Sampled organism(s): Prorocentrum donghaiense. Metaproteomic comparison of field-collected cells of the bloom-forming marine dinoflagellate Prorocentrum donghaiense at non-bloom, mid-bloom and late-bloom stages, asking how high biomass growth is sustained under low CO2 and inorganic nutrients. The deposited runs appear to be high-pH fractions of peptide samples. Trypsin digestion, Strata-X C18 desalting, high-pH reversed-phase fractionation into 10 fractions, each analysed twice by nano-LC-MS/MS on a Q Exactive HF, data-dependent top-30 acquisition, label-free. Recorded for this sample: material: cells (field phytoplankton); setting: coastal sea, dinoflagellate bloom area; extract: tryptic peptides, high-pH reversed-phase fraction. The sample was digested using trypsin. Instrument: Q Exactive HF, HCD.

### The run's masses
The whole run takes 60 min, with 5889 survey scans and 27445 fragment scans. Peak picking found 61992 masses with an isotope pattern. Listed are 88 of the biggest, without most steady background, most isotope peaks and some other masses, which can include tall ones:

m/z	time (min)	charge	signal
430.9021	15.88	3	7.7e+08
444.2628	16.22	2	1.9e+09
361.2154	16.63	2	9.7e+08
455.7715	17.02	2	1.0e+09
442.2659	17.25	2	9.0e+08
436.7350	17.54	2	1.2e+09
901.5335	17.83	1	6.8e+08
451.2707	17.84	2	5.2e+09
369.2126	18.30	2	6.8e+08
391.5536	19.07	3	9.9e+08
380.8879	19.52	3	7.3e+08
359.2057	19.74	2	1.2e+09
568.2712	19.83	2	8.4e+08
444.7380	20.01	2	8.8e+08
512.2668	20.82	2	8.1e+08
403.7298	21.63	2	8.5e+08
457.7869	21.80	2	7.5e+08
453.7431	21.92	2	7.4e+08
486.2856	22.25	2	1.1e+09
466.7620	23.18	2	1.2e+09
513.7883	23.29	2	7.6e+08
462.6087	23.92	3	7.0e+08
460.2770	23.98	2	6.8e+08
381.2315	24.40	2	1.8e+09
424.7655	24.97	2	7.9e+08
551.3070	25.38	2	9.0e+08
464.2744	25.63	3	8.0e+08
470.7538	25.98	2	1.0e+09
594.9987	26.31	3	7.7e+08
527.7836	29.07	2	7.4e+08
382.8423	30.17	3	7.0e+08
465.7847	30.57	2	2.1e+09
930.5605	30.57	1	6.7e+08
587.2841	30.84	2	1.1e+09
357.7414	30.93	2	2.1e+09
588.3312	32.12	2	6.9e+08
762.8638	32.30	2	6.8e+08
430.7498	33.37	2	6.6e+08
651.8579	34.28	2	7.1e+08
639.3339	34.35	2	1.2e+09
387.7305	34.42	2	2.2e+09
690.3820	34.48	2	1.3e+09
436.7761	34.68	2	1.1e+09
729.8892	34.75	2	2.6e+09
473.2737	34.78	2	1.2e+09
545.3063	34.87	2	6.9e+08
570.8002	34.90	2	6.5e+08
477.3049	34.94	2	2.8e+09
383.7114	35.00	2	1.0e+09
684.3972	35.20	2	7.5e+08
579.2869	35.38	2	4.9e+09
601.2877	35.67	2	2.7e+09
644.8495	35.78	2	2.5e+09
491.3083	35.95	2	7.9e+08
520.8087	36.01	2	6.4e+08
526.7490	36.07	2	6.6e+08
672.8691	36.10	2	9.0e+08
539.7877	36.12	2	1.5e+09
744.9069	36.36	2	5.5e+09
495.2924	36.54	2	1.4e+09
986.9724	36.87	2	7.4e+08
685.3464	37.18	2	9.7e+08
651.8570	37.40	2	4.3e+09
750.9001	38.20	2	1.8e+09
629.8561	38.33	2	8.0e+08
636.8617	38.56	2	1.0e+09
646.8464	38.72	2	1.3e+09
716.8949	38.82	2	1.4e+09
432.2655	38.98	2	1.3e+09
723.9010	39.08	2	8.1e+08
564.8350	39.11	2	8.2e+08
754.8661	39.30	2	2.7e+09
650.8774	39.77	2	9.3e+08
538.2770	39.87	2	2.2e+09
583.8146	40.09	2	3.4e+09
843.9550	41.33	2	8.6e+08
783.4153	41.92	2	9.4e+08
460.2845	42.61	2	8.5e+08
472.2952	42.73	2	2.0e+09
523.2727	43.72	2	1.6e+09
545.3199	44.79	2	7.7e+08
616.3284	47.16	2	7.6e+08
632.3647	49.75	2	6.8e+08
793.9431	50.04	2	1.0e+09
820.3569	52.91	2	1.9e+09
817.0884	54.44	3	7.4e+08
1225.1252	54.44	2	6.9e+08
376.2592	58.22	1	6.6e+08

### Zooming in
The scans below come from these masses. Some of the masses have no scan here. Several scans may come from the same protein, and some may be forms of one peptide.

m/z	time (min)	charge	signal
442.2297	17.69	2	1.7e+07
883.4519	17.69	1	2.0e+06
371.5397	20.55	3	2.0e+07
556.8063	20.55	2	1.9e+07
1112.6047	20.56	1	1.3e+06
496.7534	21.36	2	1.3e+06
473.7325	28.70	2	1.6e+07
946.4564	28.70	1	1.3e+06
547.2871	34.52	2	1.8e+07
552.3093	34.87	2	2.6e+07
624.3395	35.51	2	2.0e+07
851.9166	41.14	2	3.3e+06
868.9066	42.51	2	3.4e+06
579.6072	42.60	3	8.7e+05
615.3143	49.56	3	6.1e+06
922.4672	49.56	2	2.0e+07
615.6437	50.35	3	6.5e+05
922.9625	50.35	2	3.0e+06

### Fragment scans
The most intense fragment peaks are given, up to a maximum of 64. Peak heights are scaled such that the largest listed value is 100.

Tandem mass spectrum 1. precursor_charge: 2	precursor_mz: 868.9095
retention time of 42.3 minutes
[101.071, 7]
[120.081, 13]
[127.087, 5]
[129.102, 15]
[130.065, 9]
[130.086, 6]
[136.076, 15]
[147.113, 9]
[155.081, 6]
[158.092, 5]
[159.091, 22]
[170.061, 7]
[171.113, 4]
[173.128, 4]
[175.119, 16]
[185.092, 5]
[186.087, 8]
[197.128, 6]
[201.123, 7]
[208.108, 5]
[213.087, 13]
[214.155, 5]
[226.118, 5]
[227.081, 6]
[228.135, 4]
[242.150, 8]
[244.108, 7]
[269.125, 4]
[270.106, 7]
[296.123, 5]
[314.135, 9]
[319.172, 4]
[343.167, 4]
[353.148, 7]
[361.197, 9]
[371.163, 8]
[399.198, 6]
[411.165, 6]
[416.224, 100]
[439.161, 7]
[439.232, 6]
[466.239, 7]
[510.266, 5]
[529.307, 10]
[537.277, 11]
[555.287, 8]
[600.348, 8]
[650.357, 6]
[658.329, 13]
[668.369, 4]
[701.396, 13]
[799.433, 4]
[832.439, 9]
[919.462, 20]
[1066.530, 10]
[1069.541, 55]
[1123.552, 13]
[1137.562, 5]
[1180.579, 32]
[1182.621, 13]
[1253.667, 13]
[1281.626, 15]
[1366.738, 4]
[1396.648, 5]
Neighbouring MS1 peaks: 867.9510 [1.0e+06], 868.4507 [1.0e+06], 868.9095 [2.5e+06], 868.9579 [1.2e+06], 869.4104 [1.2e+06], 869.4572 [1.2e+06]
Assignment: WGPDTGGFSMTAIPSGR
P(correct): 99%
Also possible: nothing close
Protein: Uncharacterized protein (PCOR1329_LOCUS79889, A0ABN9XY13, Prorocentrum cordatum)
Peak annotations: 416.224: y4, 1180.579: y12, 159.091: Imm-W, 919.462: y9, 175.119: y1, 1281.626: y13, 701.396: y7, 120.081: Imm-F, 213.087: internal-PD, 1123.552: y11, 529.307: y5, 1066.530: y10, 832.439: y8, 314.135: internal-PDT, 600.348: y6, 270.106: internal-GPD, 244.108: b2, 399.198: y4-17, 155.081: internal-GP, 185.092: internal-PS, 1396.648: y14, 296.123: internal-PDT-18, 158.092: y1-17, 127.087: internal-GP-28, 319.172: y3

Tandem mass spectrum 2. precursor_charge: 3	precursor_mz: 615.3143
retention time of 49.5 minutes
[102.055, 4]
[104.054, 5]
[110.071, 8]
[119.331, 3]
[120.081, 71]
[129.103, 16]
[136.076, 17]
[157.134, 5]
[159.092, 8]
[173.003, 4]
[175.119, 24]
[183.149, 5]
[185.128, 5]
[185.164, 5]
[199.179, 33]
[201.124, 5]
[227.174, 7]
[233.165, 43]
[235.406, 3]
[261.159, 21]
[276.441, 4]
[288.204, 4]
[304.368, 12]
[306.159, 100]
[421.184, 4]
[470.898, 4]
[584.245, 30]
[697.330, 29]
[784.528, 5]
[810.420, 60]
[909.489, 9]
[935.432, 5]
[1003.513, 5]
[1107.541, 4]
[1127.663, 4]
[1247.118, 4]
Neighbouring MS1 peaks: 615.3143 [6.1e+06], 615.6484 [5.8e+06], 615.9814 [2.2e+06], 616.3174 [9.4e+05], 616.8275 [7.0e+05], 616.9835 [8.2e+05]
Assignment: IFSGSLDNTVLIYDMR
P(correct): 99%
Also possible: nothing close
Protein: Uncharacterized protein (PCOR1329_LOCUS19373, A0ABN9RCQ3, Prorocentrum cordatum)
Peak annotations: 306.159: y2, 120.081: Imm-F, 810.420: y6, 233.165: a2, 199.179: internal-LI-28, 584.245: y4, 697.330: y5, 175.119: y1, 261.159: b2, 136.076: Imm-Y, 909.489: y7, 227.174: internal-LI, 104.054: Imm-M, 935.432: b9, 201.124: internal-SL, 1107.541: y9-17, 421.184: y3

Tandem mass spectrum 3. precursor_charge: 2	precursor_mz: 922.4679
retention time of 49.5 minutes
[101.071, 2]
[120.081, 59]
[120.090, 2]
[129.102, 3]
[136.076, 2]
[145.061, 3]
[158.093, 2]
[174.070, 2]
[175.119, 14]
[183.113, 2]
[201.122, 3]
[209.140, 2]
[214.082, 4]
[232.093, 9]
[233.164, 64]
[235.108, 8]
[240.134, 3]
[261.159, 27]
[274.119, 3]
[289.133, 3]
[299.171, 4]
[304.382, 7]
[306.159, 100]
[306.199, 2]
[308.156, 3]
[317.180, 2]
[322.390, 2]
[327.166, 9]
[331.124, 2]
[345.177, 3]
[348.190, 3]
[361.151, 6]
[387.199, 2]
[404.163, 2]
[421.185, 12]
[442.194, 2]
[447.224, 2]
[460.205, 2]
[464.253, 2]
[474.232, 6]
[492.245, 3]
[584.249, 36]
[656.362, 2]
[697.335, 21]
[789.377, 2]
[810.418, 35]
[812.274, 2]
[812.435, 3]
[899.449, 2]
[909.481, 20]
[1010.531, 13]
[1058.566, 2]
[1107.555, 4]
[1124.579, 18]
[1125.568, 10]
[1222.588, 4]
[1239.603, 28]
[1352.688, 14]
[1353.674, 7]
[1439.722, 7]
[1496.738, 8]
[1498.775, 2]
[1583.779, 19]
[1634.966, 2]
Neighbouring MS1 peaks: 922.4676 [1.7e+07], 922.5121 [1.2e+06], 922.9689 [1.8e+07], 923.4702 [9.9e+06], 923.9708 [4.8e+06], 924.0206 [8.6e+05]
The same neutral mass as scan 2, in a different charge state and at about the same time. Recurring here: that scan's b2, y1, y2, y3, y4, y5, y6 and y7.
Assignment: IFSGSLDNTVLIYDMR
P(correct): 99%
Also possible: nothing close
Protein: Uncharacterized protein (PCOR1329_LOCUS19373, A0ABN9RCQ3, Prorocentrum cordatum)
Peak annotations: 306.159: y2, 233.164: a2, 120.081: Imm-F, 584.249: y4, 810.418: y6, 1239.603: y10, 261.159: b2, 697.335: y5, 909.481: y7, 1583.779: y14, 1124.579: y9, 175.119: y1, 1352.688: y11, 1010.531: y8, 421.185: y3, 232.093: internal-SGS, 235.108: internal-FS, 1496.738: y13, 1439.722: y12, 474.232: b5-18, 214.082: internal-SGS-18, 1222.588: y10-17, 1107.555: y9-17, 345.177: internal-SGSL, 348.190: b3, 289.133: y2-17, 201.122: internal-SL, 492.245: b5, 145.061: internal-SG, 464.253: a5, 387.199: b4-18, 331.124: internal-DNT, 404.163: y3-17, 183.113: internal-SL-18, 158.093: y1-17, 136.076: Imm-Y

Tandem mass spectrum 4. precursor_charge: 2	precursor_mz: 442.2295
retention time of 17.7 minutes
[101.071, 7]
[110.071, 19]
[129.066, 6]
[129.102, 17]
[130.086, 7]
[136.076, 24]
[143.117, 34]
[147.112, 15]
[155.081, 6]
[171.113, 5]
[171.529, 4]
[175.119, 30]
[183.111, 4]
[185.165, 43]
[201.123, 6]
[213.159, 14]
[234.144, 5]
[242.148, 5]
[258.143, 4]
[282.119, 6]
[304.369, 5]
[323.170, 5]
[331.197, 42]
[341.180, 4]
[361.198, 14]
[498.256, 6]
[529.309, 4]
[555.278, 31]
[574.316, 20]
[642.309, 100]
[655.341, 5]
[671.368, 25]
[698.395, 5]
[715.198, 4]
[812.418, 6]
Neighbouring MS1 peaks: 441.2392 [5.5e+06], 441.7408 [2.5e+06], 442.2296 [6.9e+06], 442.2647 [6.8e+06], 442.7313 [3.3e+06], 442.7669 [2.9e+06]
Assignment: AGISGHWR
P(correct): 99%
Also possible: nothing close
Protein: Uncharacterized protein (PCOR1329_LOCUS39145, A0ABN9THH0, Prorocentrum cordatum)
Peak annotations: 642.309: y5, 143.117: internal-GI-28, 555.278: y4, 175.119: y1, 110.071: Imm-H, 361.198: y2, 101.071: a2, 812.418: y7, 282.119: internal-SGH, 498.256: y3, 201.123: internal-IS, 129.066: b2, 171.113: internal-GI, 242.148: b3, 183.111: internal-IS-18, 258.143: internal-GIS

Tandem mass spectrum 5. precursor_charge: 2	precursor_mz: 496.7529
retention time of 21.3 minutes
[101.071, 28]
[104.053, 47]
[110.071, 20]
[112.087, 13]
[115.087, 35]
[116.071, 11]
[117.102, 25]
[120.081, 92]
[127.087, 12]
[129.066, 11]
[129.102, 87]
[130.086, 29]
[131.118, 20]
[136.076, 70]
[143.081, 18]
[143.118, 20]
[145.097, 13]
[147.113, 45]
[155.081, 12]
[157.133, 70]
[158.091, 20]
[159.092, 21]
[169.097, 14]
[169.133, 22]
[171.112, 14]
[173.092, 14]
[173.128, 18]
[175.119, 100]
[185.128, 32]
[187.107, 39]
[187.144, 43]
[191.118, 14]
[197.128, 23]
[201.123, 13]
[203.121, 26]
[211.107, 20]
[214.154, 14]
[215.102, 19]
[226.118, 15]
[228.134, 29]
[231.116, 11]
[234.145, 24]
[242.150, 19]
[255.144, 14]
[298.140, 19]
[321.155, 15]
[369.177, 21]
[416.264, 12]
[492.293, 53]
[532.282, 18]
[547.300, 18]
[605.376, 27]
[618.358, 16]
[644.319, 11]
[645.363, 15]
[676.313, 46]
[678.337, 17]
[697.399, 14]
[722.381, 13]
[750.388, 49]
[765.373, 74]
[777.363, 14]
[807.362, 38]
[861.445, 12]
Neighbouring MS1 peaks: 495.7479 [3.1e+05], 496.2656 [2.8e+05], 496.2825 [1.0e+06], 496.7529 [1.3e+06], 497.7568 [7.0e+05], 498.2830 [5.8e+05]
Assignment: VQSMMVAAR
P(correct): 99%
Also possible: nothing close
Protein: TMEM131L fifth Ig-like domain-containing protein (PCOR1329_LOCUS47428, A0ABN9UCS6, Prorocentrum cordatum)
Peak annotations: 175.119: y1, 765.373: y7, 104.053: Imm-M, 676.313: b6, 228.134: b2, 101.071: Imm-Q, 158.091: y1-17, 211.107: b2-17, 242.150: internal-VAA, 298.140: b3-17, 547.300: y5, 678.337: y6, 112.087: Imm-R-17, 416.264: y4

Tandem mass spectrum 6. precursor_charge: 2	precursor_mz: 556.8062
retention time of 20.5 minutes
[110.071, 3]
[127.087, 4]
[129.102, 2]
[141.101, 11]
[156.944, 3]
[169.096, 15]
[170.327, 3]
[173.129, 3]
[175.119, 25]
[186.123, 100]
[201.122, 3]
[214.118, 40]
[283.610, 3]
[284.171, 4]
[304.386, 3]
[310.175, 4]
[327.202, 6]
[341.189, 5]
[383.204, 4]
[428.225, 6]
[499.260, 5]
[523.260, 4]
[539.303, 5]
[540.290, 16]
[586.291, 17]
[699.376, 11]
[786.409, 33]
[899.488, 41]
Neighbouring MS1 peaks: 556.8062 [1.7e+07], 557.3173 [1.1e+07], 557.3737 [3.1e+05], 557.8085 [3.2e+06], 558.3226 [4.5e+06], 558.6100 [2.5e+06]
Assignment: NVLSISASGHK
P(correct): 99%
Also possible: nothing close
Protein: glutamate decarboxylase (PCOR1329_LOCUS75445, A0ABN9XC93, Prorocentrum cordatum)
Peak annotations: 186.123: a2, 899.488: y9, 214.118: b2, 786.409: y8, 586.291: y6, 699.376: y7, 428.225: y4, 327.202: b3, 341.189: y3, 499.260: y5, 284.171: y2, 310.175: b3-17, 110.071: Imm-H, 173.129: internal-LS-28, 201.122: internal-LS, 129.102: y1-18

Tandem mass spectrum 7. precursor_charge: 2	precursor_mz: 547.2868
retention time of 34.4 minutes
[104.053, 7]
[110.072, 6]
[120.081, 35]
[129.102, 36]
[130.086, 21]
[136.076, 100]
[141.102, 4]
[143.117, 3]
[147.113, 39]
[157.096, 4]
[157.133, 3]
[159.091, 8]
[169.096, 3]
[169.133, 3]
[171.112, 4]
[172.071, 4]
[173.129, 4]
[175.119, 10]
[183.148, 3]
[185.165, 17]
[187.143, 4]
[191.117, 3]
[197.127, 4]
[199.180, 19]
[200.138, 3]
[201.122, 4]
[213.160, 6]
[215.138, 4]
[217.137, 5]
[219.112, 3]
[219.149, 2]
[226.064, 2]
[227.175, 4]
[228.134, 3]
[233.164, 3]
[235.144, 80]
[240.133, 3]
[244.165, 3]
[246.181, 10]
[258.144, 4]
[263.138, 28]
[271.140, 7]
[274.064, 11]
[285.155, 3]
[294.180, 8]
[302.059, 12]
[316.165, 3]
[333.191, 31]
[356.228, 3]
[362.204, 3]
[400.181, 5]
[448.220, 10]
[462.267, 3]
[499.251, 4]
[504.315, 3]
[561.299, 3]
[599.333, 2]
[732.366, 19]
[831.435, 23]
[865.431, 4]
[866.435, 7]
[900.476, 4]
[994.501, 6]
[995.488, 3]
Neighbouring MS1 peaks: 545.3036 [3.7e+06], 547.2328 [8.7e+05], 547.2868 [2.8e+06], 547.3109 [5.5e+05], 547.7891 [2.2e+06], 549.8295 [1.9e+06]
Assignment: VYVGNLDWK
P(correct): 95%
Also possible: VYVGNIDWK 5%
I/L variants: identical fragment masses.
Protein: RRM domain-containing protein (PCOR1329_LOCUS35306, A0ABN9T526, Prorocentrum cordatum)
Peak annotations, assuming the first: 136.076: Imm-Y, 235.144: a2, 147.113: y1, 129.102: y1-18, 333.191: y2, 263.138: b2, 831.435: y7, 130.086: y1-17, 732.366: y6, 448.220: y3, 159.091: Imm-W, 271.140: internal-VGN, 994.501: y8, 400.181: internal-GNLD, 157.096: internal-VG, 172.071: internal-GN, 228.134: internal-NL, 316.165: y2-17, 200.138: internal-NL-28, 561.299: y4, 362.204: b3, 285.155: internal-GNL

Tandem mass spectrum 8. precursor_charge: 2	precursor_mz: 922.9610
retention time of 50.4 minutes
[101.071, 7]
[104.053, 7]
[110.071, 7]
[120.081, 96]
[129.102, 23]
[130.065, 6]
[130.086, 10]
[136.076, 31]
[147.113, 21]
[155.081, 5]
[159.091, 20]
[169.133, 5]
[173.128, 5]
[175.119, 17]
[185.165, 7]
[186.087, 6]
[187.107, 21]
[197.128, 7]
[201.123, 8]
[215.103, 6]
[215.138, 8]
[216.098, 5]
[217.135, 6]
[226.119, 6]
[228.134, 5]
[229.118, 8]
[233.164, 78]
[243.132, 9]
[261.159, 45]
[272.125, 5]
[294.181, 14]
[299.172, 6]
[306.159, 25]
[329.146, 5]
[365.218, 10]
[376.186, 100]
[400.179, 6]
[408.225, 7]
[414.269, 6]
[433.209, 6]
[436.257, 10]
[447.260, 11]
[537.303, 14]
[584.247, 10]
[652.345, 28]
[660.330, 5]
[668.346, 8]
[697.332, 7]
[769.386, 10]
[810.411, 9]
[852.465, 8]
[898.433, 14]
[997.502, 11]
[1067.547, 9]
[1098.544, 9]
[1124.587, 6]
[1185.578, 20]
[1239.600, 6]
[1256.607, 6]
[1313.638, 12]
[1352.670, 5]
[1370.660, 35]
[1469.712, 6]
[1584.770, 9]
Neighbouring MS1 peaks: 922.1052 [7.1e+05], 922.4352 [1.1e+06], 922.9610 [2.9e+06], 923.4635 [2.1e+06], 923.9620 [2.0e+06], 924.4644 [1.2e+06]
Assignment: IFSGSLDNTVLIYDMR as its M+1 isotope
P(correct): 90%
Also possible: nothing close
Protein: Uncharacterized protein (PCOR1329_LOCUS19373, A0ABN9RCQ3, Prorocentrum cordatum)
Peak annotations: 120.081: Imm-F, 233.164: a2, 261.159: b2, 136.076: Imm-Y, 306.159: y2, 175.119: y1, 584.247: y4, 810.411: y6, 104.053: Imm-M, 697.332: y5, 1239.600: y10

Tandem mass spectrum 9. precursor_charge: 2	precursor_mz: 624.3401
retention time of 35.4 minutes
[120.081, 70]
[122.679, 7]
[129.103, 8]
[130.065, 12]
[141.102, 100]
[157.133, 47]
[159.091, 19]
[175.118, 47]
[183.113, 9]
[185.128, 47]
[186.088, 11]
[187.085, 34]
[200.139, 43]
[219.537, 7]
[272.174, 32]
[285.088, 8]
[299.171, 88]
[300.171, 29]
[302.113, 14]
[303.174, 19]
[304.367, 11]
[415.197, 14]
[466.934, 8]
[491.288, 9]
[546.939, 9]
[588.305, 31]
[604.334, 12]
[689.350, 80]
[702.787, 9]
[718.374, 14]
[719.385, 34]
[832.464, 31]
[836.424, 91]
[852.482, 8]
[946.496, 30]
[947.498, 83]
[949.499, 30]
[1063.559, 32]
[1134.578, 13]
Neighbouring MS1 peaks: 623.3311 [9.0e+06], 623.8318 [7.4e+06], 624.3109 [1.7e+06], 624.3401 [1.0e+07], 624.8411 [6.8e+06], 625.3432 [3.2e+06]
Assignment: IANLFTGVEQR
P(correct): 99%
Also possible: nothing close
Protein: Large ribosomal subunit protein uL6 alpha-beta domain-containing protein (PCOR1329_LOCUS74886, A0ABN9XEK2, Prorocentrum cordatum)
Peak annotations: 836.424: y7, 299.171: b3, 689.350: y6, 120.081: Imm-F, 157.133: a2, 185.128: b2, 175.118: y1, 1063.559: y9, 588.305: y5, 949.499: y8, 303.174: y2, 415.197: y3-17, 1134.578: y10, 186.088: internal-AN

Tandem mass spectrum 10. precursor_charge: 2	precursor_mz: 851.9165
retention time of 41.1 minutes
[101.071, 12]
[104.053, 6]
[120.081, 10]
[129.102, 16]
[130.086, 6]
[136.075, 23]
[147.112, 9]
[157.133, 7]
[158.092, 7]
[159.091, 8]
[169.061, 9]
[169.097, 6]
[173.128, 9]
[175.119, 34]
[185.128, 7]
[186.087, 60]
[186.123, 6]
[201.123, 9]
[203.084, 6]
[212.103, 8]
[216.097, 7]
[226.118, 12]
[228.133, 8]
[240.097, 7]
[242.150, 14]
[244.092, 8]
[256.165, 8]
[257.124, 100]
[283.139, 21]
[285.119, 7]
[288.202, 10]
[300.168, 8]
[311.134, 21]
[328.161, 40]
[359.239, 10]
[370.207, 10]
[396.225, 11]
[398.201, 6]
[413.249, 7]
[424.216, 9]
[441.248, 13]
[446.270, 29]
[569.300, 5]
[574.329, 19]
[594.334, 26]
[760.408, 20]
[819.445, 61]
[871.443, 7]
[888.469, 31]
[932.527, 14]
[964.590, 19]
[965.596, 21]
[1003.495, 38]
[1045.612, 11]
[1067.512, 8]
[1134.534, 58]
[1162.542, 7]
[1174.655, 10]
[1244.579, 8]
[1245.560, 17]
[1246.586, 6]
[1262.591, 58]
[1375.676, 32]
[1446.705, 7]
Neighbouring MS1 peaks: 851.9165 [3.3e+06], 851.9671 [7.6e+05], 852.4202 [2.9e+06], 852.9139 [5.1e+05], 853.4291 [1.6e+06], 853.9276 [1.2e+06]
Assignment: ANAALQMDQWQSALR
P(correct): 99%
Also possible: nothing close
Protein: Uncharacterized protein (PCOR1329_LOCUS47369, A0ABN9UCP7, Prorocentrum cordatum)
Peak annotations: 257.124: b3, 186.087: b2, 1134.534: y9, 1262.591: y10, 328.161: b4, 1003.495: y8, 175.119: y1, 1375.676: y11, 888.469: y7, 446.270: y4, 311.134: b4-17, 760.408: y6, 574.329: y5, 1245.560: y10-17, 242.150: internal-LQ, 441.248: b5, 101.071: Imm-Q, 288.202: y2, 359.239: y3, 370.207: internal-NAAL, 169.061: b2-17, 424.216: b5-17, 300.168: a4, 256.165: internal-AAL, 1244.579: y10-18, 159.091: Imm-W, 244.092: internal-DQ, 240.097: b3-17, 1446.705: y12, 413.249: a5, 871.443: y7-17, 157.133: internal-AL-28, 216.097: internal-QS, 158.092: a2, 185.128: internal-AL, 104.053: Imm-M, 569.300: b6

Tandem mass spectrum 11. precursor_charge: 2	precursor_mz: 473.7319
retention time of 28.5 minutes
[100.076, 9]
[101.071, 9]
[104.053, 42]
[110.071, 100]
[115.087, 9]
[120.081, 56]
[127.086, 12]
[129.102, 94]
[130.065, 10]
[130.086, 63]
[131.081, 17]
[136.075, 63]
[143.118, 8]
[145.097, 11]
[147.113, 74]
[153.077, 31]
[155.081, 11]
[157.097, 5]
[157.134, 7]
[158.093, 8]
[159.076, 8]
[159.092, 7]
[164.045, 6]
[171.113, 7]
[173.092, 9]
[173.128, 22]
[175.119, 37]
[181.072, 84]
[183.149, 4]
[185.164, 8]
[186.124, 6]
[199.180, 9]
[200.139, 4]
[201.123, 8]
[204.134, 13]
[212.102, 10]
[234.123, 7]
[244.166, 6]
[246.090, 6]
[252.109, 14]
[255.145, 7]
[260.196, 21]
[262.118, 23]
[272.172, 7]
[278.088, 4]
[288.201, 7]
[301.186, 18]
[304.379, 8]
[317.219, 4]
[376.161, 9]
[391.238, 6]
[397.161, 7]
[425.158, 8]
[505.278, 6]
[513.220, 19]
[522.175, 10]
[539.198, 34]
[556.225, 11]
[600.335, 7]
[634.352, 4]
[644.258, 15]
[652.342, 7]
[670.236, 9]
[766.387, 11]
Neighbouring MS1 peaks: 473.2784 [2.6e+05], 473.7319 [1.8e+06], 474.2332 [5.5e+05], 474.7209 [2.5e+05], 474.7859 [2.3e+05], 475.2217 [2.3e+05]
Assignment: (+43.01)-HNFNMLK
P(correct): 90%
Also possible: nothing close
Protein: Uncharacterized protein (PCOR1329_LOCUS18429, A0ABN9RAF6, Prorocentrum cordatum)
Peak annotations: 110.071: Imm-H, 129.102: y1-18, 181.072: b1, 147.113: y1, 130.086: y1-17, 120.081: Imm-F, 104.053: Imm-M, 539.198: b4-17, 153.077: a1, 262.118: internal-NF, 260.196: y2, 556.225: b4, 766.387: y6, 670.236: b5-17, 376.161: internal-NFN, 425.158: b3-17, 652.342: y5, 234.123: internal-NF-28, 505.278: y4, 391.238: y3, 246.090: internal-NM, 278.088: b2-17

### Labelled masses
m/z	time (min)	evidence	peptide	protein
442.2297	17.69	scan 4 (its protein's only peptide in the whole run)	AGISGHWR	Uncharacterized protein (A0ABN9THH0) (rests on one peptide)
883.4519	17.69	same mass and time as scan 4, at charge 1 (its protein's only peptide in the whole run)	AGISGHWR	Uncharacterized protein (A0ABN9THH0) (rests on one peptide)
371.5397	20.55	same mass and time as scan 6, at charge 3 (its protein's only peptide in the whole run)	NVLSISASGHK	glutamate decarboxylase (A0ABN9XC93) (rests on one peptide)
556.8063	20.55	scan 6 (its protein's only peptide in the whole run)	NVLSISASGHK	glutamate decarboxylase (A0ABN9XC93) (rests on one peptide)
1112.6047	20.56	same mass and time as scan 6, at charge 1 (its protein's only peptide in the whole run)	NVLSISASGHK	glutamate decarboxylase (A0ABN9XC93) (rests on one peptide)
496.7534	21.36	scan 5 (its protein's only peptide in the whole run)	VQSMMVAAR	TMEM131L fifth Ig-like domain-containing protein (A0ABN9UCS6) (rests on one peptide)
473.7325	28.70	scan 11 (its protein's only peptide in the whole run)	(+43.01)-HNFNMLK	Uncharacterized protein (A0ABN9RAF6) (rests on one peptide)
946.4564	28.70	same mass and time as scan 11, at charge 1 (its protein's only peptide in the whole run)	(+43.01)-HNFNMLK	Uncharacterized protein (A0ABN9RAF6) (rests on one peptide)
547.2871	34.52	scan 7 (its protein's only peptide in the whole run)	VYVGNLDWK	RRM domain-containing protein (A0ABN9T526) (rests on one peptide)
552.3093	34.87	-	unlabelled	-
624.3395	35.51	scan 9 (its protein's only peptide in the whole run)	IANLFTGVEQR	Large ribosomal subunit protein uL6 alpha-beta domain-containing protein (A0ABN9XEK2) (rests on one peptide)
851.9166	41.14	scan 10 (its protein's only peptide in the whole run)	ANAALQMDQWQSALR	Uncharacterized protein (A0ABN9UCP7) (rests on one peptide)
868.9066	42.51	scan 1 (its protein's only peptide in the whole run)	WGPDTGGFSMTAIPSGR	Uncharacterized protein (A0ABN9XY13) (rests on one peptide)
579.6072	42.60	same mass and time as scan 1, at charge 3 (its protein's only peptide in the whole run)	WGPDTGGFSMTAIPSGR	Uncharacterized protein (A0ABN9XY13) (rests on one peptide)
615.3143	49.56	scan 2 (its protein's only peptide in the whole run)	IFSGSLDNTVLIYDMR	Uncharacterized protein (A0ABN9RCQ3) (rests on one peptide)
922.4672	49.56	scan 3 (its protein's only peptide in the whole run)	IFSGSLDNTVLIYDMR	Uncharacterized protein (A0ABN9RCQ3) (rests on one peptide)
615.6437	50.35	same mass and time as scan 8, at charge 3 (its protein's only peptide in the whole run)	IFSGSLDNTVLIYDMR as its M+1 isotope	Uncharacterized protein (A0ABN9RCQ3) (rests on one peptide)
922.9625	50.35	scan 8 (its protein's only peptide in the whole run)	IFSGSLDNTVLIYDMR as its M+1 isotope	Uncharacterized protein (A0ABN9RCQ3) (rests on one peptide)